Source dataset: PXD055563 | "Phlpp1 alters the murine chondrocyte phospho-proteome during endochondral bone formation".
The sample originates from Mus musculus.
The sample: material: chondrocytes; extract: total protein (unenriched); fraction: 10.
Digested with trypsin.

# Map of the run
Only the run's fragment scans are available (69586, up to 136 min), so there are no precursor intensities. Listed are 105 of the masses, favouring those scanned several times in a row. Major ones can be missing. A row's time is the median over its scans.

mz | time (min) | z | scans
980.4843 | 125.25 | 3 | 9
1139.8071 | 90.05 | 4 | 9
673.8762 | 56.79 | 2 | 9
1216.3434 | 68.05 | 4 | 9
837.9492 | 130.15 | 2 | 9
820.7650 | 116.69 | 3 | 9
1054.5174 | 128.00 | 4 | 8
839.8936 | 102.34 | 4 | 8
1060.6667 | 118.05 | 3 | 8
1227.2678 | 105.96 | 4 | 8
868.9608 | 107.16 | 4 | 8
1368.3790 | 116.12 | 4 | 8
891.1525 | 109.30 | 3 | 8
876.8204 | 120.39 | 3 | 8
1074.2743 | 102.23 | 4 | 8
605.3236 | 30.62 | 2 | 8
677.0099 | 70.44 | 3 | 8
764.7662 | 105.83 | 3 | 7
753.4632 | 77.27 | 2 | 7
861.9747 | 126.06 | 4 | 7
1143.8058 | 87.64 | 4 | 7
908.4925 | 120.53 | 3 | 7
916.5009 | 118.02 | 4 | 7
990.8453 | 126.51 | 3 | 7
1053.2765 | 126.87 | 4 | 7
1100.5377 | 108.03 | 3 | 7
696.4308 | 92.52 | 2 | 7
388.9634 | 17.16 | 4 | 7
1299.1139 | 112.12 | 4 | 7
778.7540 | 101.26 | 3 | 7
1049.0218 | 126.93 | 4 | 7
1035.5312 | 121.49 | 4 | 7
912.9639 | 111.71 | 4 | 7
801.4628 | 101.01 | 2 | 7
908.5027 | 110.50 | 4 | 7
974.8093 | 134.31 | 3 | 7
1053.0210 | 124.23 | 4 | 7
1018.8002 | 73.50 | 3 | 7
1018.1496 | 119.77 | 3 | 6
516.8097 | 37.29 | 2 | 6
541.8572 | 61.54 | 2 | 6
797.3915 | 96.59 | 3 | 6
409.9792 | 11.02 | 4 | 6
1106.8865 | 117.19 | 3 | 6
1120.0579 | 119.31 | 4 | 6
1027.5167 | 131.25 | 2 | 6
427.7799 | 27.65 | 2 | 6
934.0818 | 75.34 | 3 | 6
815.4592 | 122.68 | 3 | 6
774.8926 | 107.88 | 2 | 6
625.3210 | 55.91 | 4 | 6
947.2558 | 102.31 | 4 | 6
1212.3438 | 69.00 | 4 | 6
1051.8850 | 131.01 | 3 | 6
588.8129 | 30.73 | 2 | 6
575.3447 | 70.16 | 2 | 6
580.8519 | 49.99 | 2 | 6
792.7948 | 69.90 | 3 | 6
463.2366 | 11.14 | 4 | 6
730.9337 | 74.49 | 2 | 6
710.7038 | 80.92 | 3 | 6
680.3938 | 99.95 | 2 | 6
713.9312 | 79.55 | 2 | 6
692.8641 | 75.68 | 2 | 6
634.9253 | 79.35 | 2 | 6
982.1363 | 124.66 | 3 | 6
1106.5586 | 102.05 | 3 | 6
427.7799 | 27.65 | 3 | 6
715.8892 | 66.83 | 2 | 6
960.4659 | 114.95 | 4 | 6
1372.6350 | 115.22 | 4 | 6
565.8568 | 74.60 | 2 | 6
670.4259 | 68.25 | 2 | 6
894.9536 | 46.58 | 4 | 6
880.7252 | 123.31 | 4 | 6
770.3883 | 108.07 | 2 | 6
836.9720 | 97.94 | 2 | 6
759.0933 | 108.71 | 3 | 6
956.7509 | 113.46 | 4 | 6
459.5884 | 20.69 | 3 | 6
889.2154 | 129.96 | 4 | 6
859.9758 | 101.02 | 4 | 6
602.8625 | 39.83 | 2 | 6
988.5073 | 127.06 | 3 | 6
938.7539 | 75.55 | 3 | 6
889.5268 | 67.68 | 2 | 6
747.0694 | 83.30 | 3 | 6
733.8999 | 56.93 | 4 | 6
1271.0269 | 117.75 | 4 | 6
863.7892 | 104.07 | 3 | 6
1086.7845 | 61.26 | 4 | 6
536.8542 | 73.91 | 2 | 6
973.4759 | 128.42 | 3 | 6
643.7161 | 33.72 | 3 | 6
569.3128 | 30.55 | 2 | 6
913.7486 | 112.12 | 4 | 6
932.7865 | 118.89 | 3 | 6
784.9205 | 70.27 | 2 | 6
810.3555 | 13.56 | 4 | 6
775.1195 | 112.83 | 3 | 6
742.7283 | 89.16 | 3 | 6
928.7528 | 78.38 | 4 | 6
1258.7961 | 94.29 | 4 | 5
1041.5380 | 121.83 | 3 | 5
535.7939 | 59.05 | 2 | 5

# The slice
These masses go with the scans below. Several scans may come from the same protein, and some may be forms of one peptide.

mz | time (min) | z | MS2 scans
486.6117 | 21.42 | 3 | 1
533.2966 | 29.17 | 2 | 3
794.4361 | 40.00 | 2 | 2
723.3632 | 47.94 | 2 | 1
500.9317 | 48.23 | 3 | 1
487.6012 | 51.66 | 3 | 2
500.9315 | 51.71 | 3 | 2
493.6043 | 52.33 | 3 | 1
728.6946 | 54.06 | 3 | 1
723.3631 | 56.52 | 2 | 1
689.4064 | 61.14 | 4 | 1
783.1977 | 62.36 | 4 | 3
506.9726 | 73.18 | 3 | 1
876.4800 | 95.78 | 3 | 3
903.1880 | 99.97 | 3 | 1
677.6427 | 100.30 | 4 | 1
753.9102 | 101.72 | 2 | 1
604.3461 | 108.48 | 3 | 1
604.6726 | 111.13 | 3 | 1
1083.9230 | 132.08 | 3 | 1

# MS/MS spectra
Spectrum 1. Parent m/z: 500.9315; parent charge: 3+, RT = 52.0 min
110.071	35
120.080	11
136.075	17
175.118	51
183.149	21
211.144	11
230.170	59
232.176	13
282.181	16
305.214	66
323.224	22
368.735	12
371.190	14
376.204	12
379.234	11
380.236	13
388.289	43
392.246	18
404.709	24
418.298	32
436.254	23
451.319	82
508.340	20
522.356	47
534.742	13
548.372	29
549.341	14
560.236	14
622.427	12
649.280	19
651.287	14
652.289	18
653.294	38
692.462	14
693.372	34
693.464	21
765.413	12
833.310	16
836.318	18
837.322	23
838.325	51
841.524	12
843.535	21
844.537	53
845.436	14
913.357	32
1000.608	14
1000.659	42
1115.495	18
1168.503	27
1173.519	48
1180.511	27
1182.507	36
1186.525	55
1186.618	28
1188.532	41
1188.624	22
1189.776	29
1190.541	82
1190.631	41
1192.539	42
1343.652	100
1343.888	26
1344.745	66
Peak identities:
ion	m/z
y1 +K[TMTpro]	451.319
y2 +G	508.340
y4^2 +YD[Cation:Na]	404.709
b1 +[TMTpro]-S	392.246
b4 +VSD	693.372
Y immonium	136.075
cleaved tag	305.214
Putative peptide: [TMTpro]-SVSDYDGK[TMTpro] with a sodium ion in place of a proton (+21.982 Da); the site is not settled
Estimated confidence: 40%
Source protein: Protein disulfide-isomerase (P4hb, P09103), if the peptide is right

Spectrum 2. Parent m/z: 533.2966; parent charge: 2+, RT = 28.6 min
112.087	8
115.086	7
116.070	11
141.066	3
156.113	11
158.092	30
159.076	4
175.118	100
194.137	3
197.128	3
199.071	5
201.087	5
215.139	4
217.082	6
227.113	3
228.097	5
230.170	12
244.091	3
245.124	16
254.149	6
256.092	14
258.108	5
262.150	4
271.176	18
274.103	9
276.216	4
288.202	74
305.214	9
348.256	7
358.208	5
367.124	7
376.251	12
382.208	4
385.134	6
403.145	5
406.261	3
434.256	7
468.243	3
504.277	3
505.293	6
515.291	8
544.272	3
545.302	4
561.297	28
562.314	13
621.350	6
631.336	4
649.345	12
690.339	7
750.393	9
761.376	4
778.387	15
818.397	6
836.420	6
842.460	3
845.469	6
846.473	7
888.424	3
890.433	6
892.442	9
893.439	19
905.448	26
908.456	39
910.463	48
Peak identities:
ion	m/z
y1 +R	175.118
y2 +I	288.202
y4 +SE	504.277
y5 +G	561.297
y6 +E	690.339
b1 +[TMTpro]-A	376.251
b2 +E	505.293
b3 +G	562.314
b4 +S	649.345
b5 +E	778.387
y1-NH3	158.092
y2-NH3	271.176
y5-NH3	544.272
b4-H2O	631.336
a1	348.256
a4	621.350
a5	750.393
SE-H2O internal	199.071
SE internal	217.082
EGS-H2O internal	256.092
EGS internal	274.103
EGSE internal	403.145
R-NH3 immonium	112.087
cleaved tag	305.214
Putative peptide: [TMTpro]-AEGSEIR
Estimated confidence: 99%
Source protein: Protein disulfide-isomerase (P4hb, P09103)

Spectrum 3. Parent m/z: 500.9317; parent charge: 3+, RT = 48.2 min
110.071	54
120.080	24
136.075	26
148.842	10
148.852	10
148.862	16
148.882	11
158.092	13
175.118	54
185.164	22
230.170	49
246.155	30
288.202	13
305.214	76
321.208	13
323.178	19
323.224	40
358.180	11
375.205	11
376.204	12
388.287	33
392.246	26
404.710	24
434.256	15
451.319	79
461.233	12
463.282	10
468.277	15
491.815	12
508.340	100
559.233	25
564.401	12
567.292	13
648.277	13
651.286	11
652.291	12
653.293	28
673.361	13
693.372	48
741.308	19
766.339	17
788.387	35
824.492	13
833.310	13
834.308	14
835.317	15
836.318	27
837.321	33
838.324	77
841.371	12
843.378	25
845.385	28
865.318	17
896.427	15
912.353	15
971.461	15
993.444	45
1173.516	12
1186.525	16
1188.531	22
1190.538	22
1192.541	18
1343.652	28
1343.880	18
Peak identities:
ion	m/z
y1 +K[TMTpro]	451.319
y2 +G	508.340
y3^2 +D[Cation:Na]	323.178
y4^2 +Y	404.710
b1 +[TMTpro]-S	392.246
b4 +VSD	693.372
b6 +YD[Cation:Na]	993.444
Y immonium	136.075
cleaved tag	305.214
Putative peptide: [TMTpro]-SVSDYDGK[TMTpro] and a sodium ion in place of a proton (+21.982 Da), position not fixed by the fragments
Estimated confidence: 90%
Source protein: Protein disulfide-isomerase (P4hb, P09103)

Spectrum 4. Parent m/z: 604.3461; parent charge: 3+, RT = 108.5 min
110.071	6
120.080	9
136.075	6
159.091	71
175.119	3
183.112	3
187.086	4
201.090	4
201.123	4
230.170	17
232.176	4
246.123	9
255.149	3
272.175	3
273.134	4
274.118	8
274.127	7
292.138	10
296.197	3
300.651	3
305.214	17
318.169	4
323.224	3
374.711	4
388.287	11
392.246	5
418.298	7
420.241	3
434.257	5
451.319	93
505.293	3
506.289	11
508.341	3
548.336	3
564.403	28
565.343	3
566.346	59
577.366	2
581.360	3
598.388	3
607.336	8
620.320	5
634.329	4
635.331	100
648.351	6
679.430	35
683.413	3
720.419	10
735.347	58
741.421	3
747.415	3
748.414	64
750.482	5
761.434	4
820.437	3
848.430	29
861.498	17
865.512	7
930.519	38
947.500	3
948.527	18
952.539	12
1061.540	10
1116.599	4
Peak identities:
ion	m/z
y1 +K[TMTpro]	451.319
y2 +L	564.403
y3 +W	750.482
b1 +[TMTpro]-E	434.257
b2 +A	505.293
b3 +D	620.320
b4 +D	735.347
b5 +I	848.430
b6 +V	947.500
b7 +N	1061.540
a5	820.437
W immonium	159.091
cleaved tag	305.214
Putative peptide: [TMTpro]-EADDIVNWLK[TMTpro]
Estimated confidence: 99%
Source protein: Protein disulfide-isomerase (P4hb, P09103)

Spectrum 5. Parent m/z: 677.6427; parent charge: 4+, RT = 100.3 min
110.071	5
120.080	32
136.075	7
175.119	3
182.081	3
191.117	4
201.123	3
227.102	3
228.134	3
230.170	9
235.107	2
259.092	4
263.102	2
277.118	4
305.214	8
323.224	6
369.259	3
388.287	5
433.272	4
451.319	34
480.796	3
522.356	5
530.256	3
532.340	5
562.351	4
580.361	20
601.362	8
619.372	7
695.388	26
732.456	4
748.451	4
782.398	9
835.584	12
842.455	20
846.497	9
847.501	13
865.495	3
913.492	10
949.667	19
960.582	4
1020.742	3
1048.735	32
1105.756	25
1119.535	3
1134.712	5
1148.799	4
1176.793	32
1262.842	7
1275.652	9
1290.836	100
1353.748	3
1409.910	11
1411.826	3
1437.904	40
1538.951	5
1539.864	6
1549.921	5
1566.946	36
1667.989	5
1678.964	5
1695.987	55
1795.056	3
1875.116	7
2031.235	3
Peak identities:
ion	m/z
y1 +K[TMTpro]	451.319
y2 +E	580.361
y3 +D	695.388
y4 +F	842.455
y5 +A	913.492
b1^2 +[TMTpro]-K[TMTpro]	369.259
b3 +VL	949.667
b4 +V	1048.735
b5 +G	1105.756
b6 +A	1176.793
b7 +N	1290.836
b8 +F	1437.904
b9 +E	1566.946
b10 +E	1695.987
b11 +V	1795.056
y2-H2O	562.351
b9-NH3	1549.921
b10-NH3	1678.964
a4	1020.742
a6	1148.799
a7	1262.842
a8	1409.910
a9	1538.951
a10	1667.989
VGA internal	228.134
FD-CO internal	235.107
EE internal	259.092
FD internal	263.102
FE internal	277.118
F immonium	120.080
cleaved tag	305.214
Putative peptide: [TMTpro]-K[TMTpro]VLVGANFEEVAFDEK[TMTpro]
Estimated confidence: 99%
Source protein: Protein disulfide-isomerase (P4hb, P09103)

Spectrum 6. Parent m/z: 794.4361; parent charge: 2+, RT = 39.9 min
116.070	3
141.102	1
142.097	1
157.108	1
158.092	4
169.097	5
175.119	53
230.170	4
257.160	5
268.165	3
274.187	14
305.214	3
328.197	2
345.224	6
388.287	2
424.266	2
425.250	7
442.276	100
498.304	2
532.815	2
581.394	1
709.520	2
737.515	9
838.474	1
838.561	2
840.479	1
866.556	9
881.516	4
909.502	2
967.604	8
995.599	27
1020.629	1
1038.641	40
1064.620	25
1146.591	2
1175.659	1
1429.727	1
Peak identities:
ion	m/z
y1 +R	175.119
y2 +V	274.187
y3 +A	345.224
y4 +P	442.276
b1 +[TMTpro]-K[TMTpro]	737.515
b2 +E	866.556
b3 +E	995.599
b4 +C[Trioxidation]	1146.591
y1-H2O	157.108
y1-NH3	158.092
y2-NH3	257.160
y3-NH3	328.197
y4-H2O	424.266
y4-NH3	425.250
a1	709.520
a2	838.561
a3	967.604
PA-CO internal	141.102
PA internal	169.097
PAV internal	268.165
cleaved tag	305.214
Putative peptide: [TMTpro]-K[TMTpro]EEC[Trioxidation]PAVR
Estimated confidence: 90%
Source protein: Protein disulfide-isomerase (P4hb, P09103)

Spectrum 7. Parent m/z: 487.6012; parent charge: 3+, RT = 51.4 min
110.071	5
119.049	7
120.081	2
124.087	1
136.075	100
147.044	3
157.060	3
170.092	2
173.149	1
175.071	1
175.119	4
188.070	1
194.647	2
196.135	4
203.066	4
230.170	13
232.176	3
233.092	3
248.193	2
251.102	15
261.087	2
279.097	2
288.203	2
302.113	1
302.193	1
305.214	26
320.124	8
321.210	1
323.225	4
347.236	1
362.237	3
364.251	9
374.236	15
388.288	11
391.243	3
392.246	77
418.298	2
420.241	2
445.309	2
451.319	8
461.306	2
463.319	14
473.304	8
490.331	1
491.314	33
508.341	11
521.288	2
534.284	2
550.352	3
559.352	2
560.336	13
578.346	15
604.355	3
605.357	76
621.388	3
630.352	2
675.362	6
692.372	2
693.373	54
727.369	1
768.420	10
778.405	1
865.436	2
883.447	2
Compared with scan 3, this peptide measures about 39.99 Da lighter. The peaks in common include scan 3's b1, b4, y1 and y2.
Peak identities:
ion	m/z
y1 +K[TMTpro]	451.319
y2 +G	508.341
y3 +D[Dehydrated]	605.357
y4 +Y	768.420
y5 +D	883.447
b1 +[TMTpro]-S	392.246
b2 +V	491.314
b3 +S	578.346
b4 +D	693.373
y2-H2O	490.331
y5-H2O	865.436
b2-H2O	473.304
b3-H2O	560.336
b4-H2O	675.362
a1	364.251
a2	463.319
a3	550.352
SD-CO internal	175.071
SD internal	203.066
YD[Dehydrated]-CO internal	233.092
DY-CO internal	251.102
YD[Dehydrated] internal	261.087
DY internal	279.097
Y immonium	136.075
cleaved tag	305.214
Putative peptide: [TMTpro]-SVSDYD[Dehydrated]GK[TMTpro]
Estimated confidence: 90%
Source protein: Protein disulfide-isomerase (P4hb, P09103)

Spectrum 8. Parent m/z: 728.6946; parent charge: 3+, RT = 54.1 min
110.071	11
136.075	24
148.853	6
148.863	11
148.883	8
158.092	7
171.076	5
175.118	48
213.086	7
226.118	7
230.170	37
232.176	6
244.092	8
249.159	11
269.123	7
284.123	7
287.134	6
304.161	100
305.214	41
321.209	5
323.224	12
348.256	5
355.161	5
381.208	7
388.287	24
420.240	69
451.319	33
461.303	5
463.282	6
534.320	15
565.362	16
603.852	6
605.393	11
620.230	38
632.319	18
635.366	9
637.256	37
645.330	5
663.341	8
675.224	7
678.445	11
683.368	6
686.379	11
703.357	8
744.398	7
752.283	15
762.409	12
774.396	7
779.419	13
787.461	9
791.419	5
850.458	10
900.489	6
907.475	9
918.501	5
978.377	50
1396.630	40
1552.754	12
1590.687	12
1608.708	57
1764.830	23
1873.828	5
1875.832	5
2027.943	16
Peak identities:
ion	m/z
y1 +R	175.118
y2 +E	304.161
y4 +W[Dioxidation]D	637.256
y5 +D	752.283
y7 +PE	978.377
y10 +AAK[TMTpro]	1552.754
y12 +PD	1764.830
b1 +[TMTpro]-D	420.240
b3 +PD	632.319
b4 +A	703.357
b5 +A	774.396
b6^2 +K[TMTpro]	603.852
y1-NH3	158.092
y2-NH3	287.134
y4-NH3	620.230
PD internal	213.086
PDA internal	284.123
PDAA internal	355.161
PEDW[Dioxidation]D internal	675.224
PDAAK[TMTpro] internal	787.461
cleaved tag	305.214
Putative peptide: [TMTpro]-DPDAAK[TMTpro]PEDW[Dioxidation]DER
Estimated confidence: 90%
Source protein: Calreticulin (Calr, P14211)

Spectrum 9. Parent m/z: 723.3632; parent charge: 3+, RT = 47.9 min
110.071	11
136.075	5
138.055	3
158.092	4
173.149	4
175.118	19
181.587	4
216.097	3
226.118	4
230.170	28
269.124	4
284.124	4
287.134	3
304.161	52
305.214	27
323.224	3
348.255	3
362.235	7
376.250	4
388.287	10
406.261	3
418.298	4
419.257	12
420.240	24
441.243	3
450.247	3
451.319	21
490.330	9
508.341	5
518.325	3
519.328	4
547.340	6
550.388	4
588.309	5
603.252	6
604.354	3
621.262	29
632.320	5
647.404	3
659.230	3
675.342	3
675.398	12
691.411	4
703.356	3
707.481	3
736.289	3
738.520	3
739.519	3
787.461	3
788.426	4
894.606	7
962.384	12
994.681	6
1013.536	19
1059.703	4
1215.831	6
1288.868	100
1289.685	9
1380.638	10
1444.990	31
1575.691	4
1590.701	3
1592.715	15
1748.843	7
Compared with scan 8, this peptide measures about 15.99 Da lighter. Shared peaks include scan 8's b1, b3, b4, y1 and y2. Moved by the same mass: that scan's y4 to 621.262, y5 to 736.289, y7 to 962.384, y12 to 1748.843.
Peak identities:
ion	m/z
y1 +R	175.118
y2 +E	304.161
y4 +W[Oxidation]D	621.262
y5 +D	736.289
y7 +PE	962.384
y12	1748.843
b1 +[TMTpro]-D	420.240
b3 +PD	632.320
b4 +A	703.356
y1-NH3	158.092
y2-NH3	287.134
y4-H2O	603.252
PDA internal	284.124
PEDW[Oxidation]D internal	659.230
PDAAK[TMTpro] internal	787.461
cleaved tag	305.214
Putative peptide: [TMTpro]-DPDAAK[TMTpro]PEDW[Oxidation]DER
Estimated confidence: 75%
Source protein: Calreticulin (Calr, P14211), if the peptide is right

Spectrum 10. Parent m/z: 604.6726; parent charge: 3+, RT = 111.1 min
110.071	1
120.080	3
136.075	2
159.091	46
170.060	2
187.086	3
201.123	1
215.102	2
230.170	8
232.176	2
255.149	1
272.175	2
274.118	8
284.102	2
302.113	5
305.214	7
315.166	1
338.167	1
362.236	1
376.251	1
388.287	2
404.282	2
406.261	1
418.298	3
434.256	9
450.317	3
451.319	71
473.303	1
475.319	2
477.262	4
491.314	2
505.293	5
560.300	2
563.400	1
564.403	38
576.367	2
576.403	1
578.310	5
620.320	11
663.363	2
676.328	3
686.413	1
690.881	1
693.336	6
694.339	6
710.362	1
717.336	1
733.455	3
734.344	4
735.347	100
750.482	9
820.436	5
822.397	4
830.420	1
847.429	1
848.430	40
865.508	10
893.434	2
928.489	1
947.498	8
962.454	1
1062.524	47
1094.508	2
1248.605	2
Relative to scan 4, this peptide measures about 0.98 Da heavier. Shared peaks include scan 4's b2, b3, b4, b5, b6, y1, y2 and y3. Shifted by that mass: scan 4's b7 to 1062.524.
Peak identities:
ion	m/z
y1 +K[TMTpro]	451.319
y2 +L	564.403
y3 +W	750.482
y4 +N[Deamidated]	865.508
b1 +[TMTpro]-E	434.256
b2 +A	505.293
b3 +D	620.320
b4 +D	735.347
b5 +I	848.430
b6 +V	947.498
b7 +N[Deamidated]	1062.524
b8 +W	1248.605
y3-NH3	733.455
b4-H2O	717.336
b5-H2O	830.420
a1	406.261
a5	820.436
VN[Deamidated] internal	215.102
N[Deamidated]W-CO internal	274.118
N[Deamidated]W internal	302.113
W immonium	159.091
cleaved tag	305.214
Putative peptide: [TMTpro]-EADDIVN[Deamidated]WLK[TMTpro]
Estimated confidence: 99%
Source protein: Protein disulfide-isomerase (P4hb, P09103)

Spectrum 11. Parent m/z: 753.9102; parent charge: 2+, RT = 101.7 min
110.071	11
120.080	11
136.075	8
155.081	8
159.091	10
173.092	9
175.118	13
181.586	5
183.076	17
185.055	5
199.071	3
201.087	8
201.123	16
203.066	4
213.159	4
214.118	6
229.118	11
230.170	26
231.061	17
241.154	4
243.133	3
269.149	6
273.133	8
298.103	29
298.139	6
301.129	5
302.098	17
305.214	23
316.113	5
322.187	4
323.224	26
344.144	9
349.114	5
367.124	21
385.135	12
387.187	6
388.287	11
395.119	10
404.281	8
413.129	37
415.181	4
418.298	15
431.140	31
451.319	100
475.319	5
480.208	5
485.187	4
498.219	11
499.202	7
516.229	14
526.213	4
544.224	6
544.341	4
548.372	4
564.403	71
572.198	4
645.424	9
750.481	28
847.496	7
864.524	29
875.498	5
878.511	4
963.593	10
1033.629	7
Compared with scan 4, this peptide measures about 304.21 Da lighter. Recurring here: that scan's y1, y2 and y3. Shifted by that mass: scan 4's b2 to 201.087, b3 to 316.113, b4 to 431.140, b5 to 544.224.
Peak identities:
ion	m/z
y1 +K[TMTpro]	451.319
y2 +L	564.403
y3 +W	750.481
y4 +N	864.524
y5 +V	963.593
b2 +EA	201.087
b3 +D	316.113
b4 +D	431.140
b5 +I	544.224
y4-NH3	847.496
b2-H2O	183.076
b3-H2O	298.103
b4-H2O	413.129
b5-H2O	526.213
a2	173.092
a5	516.229
DI-CO internal	201.123
DD-CO internal	203.066
IV internal	213.159
VN internal	214.118
DI internal	229.118
DD internal	231.061
NW-CO internal	273.133
NW internal	301.129
ADD internal	302.098
DDI internal	344.144
ADDI internal	415.181
W immonium	159.091
cleaved tag	305.214
Putative peptide: EADDIVNWLK[TMTpro]
Estimated confidence: 99%
Source protein: Protein disulfide-isomerase (P4hb, P09103)

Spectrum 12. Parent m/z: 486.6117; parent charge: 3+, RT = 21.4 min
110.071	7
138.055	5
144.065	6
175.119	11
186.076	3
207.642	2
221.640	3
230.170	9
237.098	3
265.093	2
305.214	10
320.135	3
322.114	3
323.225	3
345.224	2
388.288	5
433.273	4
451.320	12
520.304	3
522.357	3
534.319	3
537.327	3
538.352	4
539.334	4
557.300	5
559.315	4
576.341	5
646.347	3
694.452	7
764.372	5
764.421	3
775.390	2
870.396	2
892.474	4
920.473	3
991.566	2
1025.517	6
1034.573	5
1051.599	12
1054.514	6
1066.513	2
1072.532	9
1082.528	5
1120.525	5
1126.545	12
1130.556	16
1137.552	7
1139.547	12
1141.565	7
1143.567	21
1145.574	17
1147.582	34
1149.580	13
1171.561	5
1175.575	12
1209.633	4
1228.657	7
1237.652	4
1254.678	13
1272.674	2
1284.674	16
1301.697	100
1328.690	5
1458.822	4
Peak identities:
ion	m/z
y1 +K[TMTpro]	451.320
y2 +S	538.352
b2 +[TMTpro]-RD	576.341
b5 +SEQ	920.473
b2-NH3	559.315
b3-NH3	646.347
b4-NH3	775.390
cleaved tag	305.214
Putative peptide: [TMTpro]-RDSEQSK[TMTpro]
Estimated confidence: 90%
Source protein: Uncharacterized protein (Isg20l2, Q8BVS4)

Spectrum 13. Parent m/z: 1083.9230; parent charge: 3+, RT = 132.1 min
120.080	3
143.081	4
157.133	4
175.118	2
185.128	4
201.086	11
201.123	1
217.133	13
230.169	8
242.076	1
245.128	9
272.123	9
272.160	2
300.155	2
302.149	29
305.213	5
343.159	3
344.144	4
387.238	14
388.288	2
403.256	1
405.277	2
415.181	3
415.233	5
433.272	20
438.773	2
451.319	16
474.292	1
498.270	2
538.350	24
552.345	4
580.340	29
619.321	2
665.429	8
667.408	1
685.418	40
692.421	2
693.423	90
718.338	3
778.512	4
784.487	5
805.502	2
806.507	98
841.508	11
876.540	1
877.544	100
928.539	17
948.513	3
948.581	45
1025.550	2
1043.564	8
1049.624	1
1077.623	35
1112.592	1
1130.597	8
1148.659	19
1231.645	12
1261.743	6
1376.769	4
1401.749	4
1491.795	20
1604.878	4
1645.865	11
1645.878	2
Peak identities:
ion	m/z
y1 +K[TMTpro]	451.319
y2 +S	538.350
y3 +F	685.418
y4 +V	784.487
y5 +G	841.508
y6 +S	928.539
y7 +N[Deamidated]	1043.564
y8 +S	1130.597
y9 +T	1231.645
y11 +GI	1401.749
y13 +PF	1645.878
b1 +[TMTpro]-Q	433.272
b2 +F	580.340
b3 +L	693.423
b4 +L	806.507
b5 +A	877.544
b6 +A	948.581
b7 +E	1077.623
b8 +A	1148.659
b9 +I	1261.743
b10 +D	1376.769
b11 +D	1491.795
b12 +I	1604.878
y3-H2O	667.408
y7-H2O	1025.550
y8-H2O	1112.592
a1	405.277
a2	552.345
a3	665.429
a4	778.512
a7	1049.624
AA internal	143.081
LA-CO internal	157.133
LA internal	185.128
AE internal	201.086
PF-CO internal	217.133
PF internal	245.128
AAE internal	272.123
GIT internal	272.160
AID internal	300.155
PFG internal	302.149
AAEA internal	343.159
IDD internal	344.144
AIDD internal	415.181
IPFG internal	415.233
F immonium	120.080
cleaved tag	305.213
Putative peptide: [TMTpro]-QFLLAAEAIDDIPFGITSN[Deamidated]SGVFSK[TMTpro]
Estimated confidence: 99%
Source protein: Protein disulfide-isomerase (P4hb, P09103)

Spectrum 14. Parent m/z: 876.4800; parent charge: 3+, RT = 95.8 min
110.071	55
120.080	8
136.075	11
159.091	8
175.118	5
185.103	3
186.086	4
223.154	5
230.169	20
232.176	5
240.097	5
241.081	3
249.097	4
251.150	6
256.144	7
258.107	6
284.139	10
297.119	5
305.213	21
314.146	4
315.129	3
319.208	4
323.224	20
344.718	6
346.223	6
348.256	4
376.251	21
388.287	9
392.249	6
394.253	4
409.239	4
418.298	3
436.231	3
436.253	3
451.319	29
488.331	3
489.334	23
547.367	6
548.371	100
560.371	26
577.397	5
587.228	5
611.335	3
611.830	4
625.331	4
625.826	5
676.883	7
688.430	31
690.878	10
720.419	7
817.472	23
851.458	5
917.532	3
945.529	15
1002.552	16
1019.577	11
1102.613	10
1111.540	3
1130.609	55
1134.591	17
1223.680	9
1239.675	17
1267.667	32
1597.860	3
Peak identities:
ion	m/z
y1 +K[TMTpro]	451.319
y2 +P	548.371
y4 +GD	720.419
y5 +M	851.458
y7 +PW	1134.591
b1 +[TMTpro]-A	376.251
b2 +L	489.334
b3 +A	560.371
b4 +Q	688.430
b5 +E	817.472
b6 +Q	945.529
b7 +G	1002.552
b8 +Q	1130.609
b9 +H	1267.667
b10^2 +L	690.878
b9-H2O^2	625.331
b9-NH3^2	625.826
a1	348.256
a6	917.532
a8	1102.613
a9	1239.675
QG internal	186.086
HL-CO internal	223.154
QE-H2O internal	240.097
HL internal	251.150
PW-CO internal	256.144
QE internal	258.107
PW internal	284.139
EQG-H2O internal	297.119
QGQ internal	314.146
EQG internal	315.129
GQHL internal	436.231
PWMGD internal	587.228
H immonium	110.071
W immonium	159.091
cleaved tag	305.213
Putative peptide: [TMTpro]-ALAQEQGQHLIPWMGDPK[TMTpro]
Estimated confidence: 99%
Source protein: Splicing factor, suppressor of white-apricot homolog (Sfswap, Q3USH5)

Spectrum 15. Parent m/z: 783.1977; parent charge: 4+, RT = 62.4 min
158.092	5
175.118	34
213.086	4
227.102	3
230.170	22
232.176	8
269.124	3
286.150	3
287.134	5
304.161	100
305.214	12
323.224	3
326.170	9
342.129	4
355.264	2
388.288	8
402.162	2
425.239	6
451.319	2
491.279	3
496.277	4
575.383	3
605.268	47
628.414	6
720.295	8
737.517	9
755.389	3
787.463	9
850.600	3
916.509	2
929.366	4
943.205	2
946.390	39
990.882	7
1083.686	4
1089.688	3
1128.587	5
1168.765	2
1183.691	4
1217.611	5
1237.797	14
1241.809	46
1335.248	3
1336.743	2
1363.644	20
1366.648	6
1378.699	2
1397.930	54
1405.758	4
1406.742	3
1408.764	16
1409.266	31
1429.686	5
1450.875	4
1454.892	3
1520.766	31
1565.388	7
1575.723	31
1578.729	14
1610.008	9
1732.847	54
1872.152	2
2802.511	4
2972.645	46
Peak identities:
ion	m/z
y1 +R	175.118
y2 +E	304.161
y4 +WD	605.268
y5 +D	720.295
y7 +PE	946.390
y8 +K[TMTpro]	1378.699
y10 +AA	1520.766
y12 +PD	1732.847
b1 +[TMTpro]-K[TMTpro]	737.517
b2 +I	850.600
b4 +K[TMTpro]D	1397.930
b6 +PD	1610.008
y1-NH3	158.092
y2-H2O	286.150
y2-NH3	287.134
y3-NH3	402.162
y7-NH3	929.366
b9-H2O^2	1083.686
prec^2	1565.388
DP internal	213.086
PE internal	227.102
PED internal	342.129
AAK[TMTpro] internal	575.383
PDAAK[TMTpro] internal	787.463
cleaved tag	305.214
Putative peptide: [TMTpro]-K[TMTpro]IK[TMTpro]DPDAAK[TMTpro]PEDWDER
Estimated confidence: 99%
Source protein: Calreticulin (Calr, P14211)

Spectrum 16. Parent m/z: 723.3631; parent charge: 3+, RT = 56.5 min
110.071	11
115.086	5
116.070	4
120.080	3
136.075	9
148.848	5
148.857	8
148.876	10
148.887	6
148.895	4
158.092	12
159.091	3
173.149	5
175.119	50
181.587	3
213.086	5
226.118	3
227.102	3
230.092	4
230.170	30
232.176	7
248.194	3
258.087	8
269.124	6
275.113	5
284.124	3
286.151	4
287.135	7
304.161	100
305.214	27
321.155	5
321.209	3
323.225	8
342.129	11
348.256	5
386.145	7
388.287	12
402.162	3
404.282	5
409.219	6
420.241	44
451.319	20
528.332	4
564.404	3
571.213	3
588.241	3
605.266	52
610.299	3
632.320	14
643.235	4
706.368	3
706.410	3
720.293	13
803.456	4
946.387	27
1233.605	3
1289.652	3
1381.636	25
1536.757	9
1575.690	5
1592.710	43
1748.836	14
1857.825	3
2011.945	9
Peak identities: -
Putative peptide: unknown

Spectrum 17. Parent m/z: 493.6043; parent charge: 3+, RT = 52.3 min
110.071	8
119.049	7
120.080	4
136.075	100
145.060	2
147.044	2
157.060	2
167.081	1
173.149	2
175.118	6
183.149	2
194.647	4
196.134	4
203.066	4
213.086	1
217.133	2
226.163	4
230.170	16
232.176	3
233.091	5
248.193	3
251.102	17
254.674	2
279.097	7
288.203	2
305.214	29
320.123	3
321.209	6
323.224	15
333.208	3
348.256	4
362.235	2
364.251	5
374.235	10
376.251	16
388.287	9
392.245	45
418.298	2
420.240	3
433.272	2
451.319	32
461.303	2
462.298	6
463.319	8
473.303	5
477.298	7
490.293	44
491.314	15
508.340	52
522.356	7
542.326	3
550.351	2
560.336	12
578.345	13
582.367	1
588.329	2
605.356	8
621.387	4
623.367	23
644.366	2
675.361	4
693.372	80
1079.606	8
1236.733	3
Against scan 7, this peptide measures about 18.01 Da heavier. Shared peaks include scan 7's b1, b2, b3, b4, y1 and y2. Moved by the same mass: that scan's y3 to 623.367.
Peak identities:
ion	m/z
y1 +K[TMTpro]	451.319
y1^2	226.163
y2 +G	508.340
y2^2	254.674
y3 +D	623.367
b1 +[TMTpro]-S	392.245
b2 +V	491.314
b3 +S	578.345
b4 +D	693.372
y3-H2O	605.356
b2-H2O	473.303
b3-H2O	560.336
b4-H2O	675.361
a1	364.251
a2	463.319
a3	550.351
SD internal	203.066
DY-CO internal	251.102
DY internal	279.097
Y immonium	136.075
cleaved tag	305.214
Putative peptide: [TMTpro]-SVSDYDGK[TMTpro]
Estimated confidence: 99%
Source protein: Protein disulfide-isomerase (P4hb, P09103)

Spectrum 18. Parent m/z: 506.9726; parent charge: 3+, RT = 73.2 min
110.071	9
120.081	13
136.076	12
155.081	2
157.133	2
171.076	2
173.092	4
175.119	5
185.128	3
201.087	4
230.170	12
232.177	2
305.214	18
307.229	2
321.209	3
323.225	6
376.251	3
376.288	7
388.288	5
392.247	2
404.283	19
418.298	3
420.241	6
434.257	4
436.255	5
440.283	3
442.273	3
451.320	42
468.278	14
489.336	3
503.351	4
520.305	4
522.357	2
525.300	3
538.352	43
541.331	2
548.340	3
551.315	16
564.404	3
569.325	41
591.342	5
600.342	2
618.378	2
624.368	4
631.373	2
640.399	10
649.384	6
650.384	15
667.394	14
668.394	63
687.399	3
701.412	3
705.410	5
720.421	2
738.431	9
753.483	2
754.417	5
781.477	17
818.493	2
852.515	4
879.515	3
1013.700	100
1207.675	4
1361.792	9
Peak identities:
ion	m/z
y1 +K[TMTpro]	451.320
y2 +S	538.352
y3 +E	667.394
y4 +A	738.431
b1 +[TMTpro]-Y	468.278
b2 +T	569.325
b3 +V	668.394
b4 +L	781.477
b5 +A	852.515
y3-H2O	649.384
y4-H2O	720.421
b2-H2O	551.315
b3-H2O	650.384
a1	440.283
a2	541.331
a3	640.399
a4	753.483
LA-CO internal	157.133
AE-CO internal	173.092
LA internal	185.128
AE internal	201.087
Y immonium	136.076
cleaved tag	305.214
Putative peptide: [TMTpro]-YTVLAESK[TMTpro]
Estimated confidence: 99%
Source protein: Splicing factor, suppressor of white-apricot homolog (Sfswap, Q3USH5)

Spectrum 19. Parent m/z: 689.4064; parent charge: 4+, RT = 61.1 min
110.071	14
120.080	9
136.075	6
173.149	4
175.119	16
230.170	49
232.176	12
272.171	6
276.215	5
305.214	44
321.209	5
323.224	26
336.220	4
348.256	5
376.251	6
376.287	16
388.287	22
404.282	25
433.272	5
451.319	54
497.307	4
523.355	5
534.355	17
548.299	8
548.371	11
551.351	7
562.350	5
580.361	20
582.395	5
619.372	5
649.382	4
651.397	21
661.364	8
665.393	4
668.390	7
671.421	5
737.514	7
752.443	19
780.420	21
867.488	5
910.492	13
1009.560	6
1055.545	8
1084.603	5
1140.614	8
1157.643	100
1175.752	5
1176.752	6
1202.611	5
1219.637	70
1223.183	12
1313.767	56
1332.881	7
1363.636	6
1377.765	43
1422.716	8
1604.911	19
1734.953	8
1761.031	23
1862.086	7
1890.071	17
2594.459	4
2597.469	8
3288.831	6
Peak identities:
ion	m/z
y1 +K[TMTpro]	451.319
y2 +E	580.361
y3 +A	651.397
y4 +T	752.443
y5^2 +L	433.272
y10	1422.716
b1 +[TMTpro]-K[TMTpro]	737.514
b3 +YK[TMTpro]	1332.881
b7	1761.031
b8 +E	1890.071
b9^3 +L	668.390
y2-H2O	562.350
a8	1862.086
Y immonium	136.075
cleaved tag	305.214
Putative peptide: [TMTpro]-K[TMTpro]YK[TMTpro]PESDELTAEK[TMTpro]
Estimated confidence: 99%
Source protein: Protein disulfide-isomerase (P4hb, P09103)

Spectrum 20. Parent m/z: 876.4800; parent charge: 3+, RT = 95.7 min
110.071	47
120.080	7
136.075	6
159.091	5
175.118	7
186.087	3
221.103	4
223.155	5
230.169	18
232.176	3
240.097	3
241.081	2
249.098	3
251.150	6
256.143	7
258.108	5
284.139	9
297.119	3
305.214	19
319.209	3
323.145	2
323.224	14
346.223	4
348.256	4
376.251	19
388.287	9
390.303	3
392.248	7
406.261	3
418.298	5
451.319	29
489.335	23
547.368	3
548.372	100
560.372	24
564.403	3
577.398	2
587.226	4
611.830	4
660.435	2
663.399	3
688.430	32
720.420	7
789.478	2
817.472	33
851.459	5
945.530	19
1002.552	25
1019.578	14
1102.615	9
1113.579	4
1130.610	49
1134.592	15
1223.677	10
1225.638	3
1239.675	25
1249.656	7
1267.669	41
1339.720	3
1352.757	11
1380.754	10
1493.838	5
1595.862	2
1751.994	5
Same precursor as scan 14 and at about the same time. Recurring here: that scan's b7, b8, b9, y1, y2, y4, y5 and y7.
Peak identities:
ion	m/z
y1 +K[TMTpro]	451.319
y2 +P	548.372
y3 +D	663.399
y4 +G	720.420
y5 +M	851.459
y7 +PW	1134.592
b1 +[TMTpro]-A	376.251
b2 +L	489.335
b3 +A	560.372
b4 +Q	688.430
b5 +E	817.472
b6 +Q	945.530
b7 +G	1002.552
b8 +Q	1130.610
b9 +H	1267.669
b10 +L	1380.754
b11 +I	1493.838
b8-NH3	1113.579
b9-H2O	1249.656
a1	348.256
a4	660.435
a5	789.478
a8	1102.615
a9	1239.675
a10	1352.757
QG internal	186.087
HL-CO internal	223.155
QE-H2O internal	240.097
HL internal	251.150
PW-CO internal	256.143
QE internal	258.108
PW internal	284.139
GQH internal	323.145
PWMGD internal	587.226
H immonium	110.071
W immonium	159.091
cleaved tag	305.214
Putative peptide: [TMTpro]-ALAQEQGQHLIPWMGDPK[TMTpro]
Estimated confidence: 99%
Source protein: Splicing factor, suppressor of white-apricot homolog (Sfswap, Q3USH5)

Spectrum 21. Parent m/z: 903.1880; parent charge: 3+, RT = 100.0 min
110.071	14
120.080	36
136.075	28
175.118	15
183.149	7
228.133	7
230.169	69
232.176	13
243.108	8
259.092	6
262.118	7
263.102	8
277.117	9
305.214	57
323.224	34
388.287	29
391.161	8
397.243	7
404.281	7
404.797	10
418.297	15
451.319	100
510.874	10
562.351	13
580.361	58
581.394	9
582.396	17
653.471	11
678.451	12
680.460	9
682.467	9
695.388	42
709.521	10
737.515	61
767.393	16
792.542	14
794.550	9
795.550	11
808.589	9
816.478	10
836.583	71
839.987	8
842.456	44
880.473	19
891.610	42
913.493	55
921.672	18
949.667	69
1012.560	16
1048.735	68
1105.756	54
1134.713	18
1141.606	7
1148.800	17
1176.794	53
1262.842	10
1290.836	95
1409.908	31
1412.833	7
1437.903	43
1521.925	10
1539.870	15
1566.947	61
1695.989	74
The same neutral mass as scan 5, in a different charge state and at about the same time. Shared peaks include that scan's b8, b9, b10, y1, y2, y3, y4 and y5.
Peak identities:
ion	m/z
y1 +K[TMTpro]	451.319
y2 +E	580.361
y3 +D	695.388
y4 +F	842.456
y5 +A	913.493
y6 +V	1012.560
y7 +E	1141.606
b1 +[TMTpro]-K[TMTpro]	737.515
b2 +V	836.583
b3 +L	949.667
b4 +V	1048.735
b5 +G	1105.756
b6 +A	1176.794
b7 +N	1290.836
b8 +F	1437.903
b9 +E	1566.947
b10 +E	1695.989
y2-H2O	562.351
b10-NH3^2	839.987
a1	709.521
a2	808.589
a3	921.672
a6	1148.800
a7	1262.842
a8	1409.908
VGA internal	228.133
GAN internal	243.108
EE internal	259.092
NF internal	262.118
FD internal	263.102
FE internal	277.117
NFE internal	391.161
F immonium	120.080
cleaved tag	305.214
Putative peptide: [TMTpro]-K[TMTpro]VLVGANFEEVAFDEK[TMTpro]
Estimated confidence: 99%
Source protein: Protein disulfide-isomerase (P4hb, P09103)

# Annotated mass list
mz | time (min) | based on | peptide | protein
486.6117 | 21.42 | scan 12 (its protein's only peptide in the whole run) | [TMTpro]-RDSEQSK[TMTpro] | Isg20l2 (rests on one peptide)
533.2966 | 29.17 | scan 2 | [TMTpro]-AEGSEIR | P4hb
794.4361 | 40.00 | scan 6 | [TMTpro]-K[TMTpro]EEC[Trioxidation]PAVR | P4hb
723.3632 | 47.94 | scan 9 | [TMTpro]-DPDAAK[TMTpro]PEDW[Oxidation]DER (uncertain) | Calr, if the peptide is right
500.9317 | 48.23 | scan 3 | [TMTpro]-SVSDYDGK[TMTpro] + a sodium ion in place of a proton (+21.982 Da) (site open) | P4hb
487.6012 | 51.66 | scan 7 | [TMTpro]-SVSDYD[Dehydrated]GK[TMTpro] | P4hb
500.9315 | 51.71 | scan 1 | [TMTpro]-SVSDYDGK[TMTpro] plus a sodium ion in place of a proton (+21.982 Da), site not determined (only a guess) | P4hb, if the peptide is right
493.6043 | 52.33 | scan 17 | [TMTpro]-SVSDYDGK[TMTpro] | P4hb
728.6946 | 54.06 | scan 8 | [TMTpro]-DPDAAK[TMTpro]PEDW[Dioxidation]DER | Calr
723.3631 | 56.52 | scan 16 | unlabelled | -
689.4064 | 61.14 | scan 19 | [TMTpro]-K[TMTpro]YK[TMTpro]PESDELTAEK[TMTpro] | P4hb
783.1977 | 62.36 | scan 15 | [TMTpro]-K[TMTpro]IK[TMTpro]DPDAAK[TMTpro]PEDWDER | Calr
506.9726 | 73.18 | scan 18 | [TMTpro]-YTVLAESK[TMTpro] | Sfswap
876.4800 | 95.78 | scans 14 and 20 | [TMTpro]-ALAQEQGQHLIPWMGDPK[TMTpro] | Sfswap
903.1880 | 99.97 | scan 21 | [TMTpro]-K[TMTpro]VLVGANFEEVAFDEK[TMTpro] | P4hb
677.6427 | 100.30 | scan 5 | [TMTpro]-K[TMTpro]VLVGANFEEVAFDEK[TMTpro] | P4hb
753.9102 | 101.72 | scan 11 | EADDIVNWLK[TMTpro] | P4hb
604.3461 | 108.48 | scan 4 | [TMTpro]-EADDIVNWLK[TMTpro] | P4hb
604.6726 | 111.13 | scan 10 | [TMTpro]-EADDIVN[Deamidated]WLK[TMTpro] | P4hb
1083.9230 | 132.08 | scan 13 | [TMTpro]-QFLLAAEAIDDIPFGITSN[Deamidated]SGVFSK[TMTpro] | P4hb

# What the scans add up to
- Scans 2, 3, 4, 5, 6, 7, 10, 11, 13, 17, 19 and 21: 7 peptides of Protein disulfide-isomerase (P4hb, P09103). These scans cover residues 74-80, 123-132, 173-197, 266-273, 311-318, 328-340 and 372-387 of its 509 residues. Scan 1 may belong here too.
- Scans 8 and 15: 2 peptides of Calreticulin (Calr, P14211). These scans cover residues 207-222 of its 416 residues. Scan 9 may belong here too.
- Scans 14, 18 and 20: 2 peptides of Splicing factor, suppressor of white-apricot homolog (Sfswap, Q3USH5). These scans cover residues 51-68 and 265-272 of its 945 residues.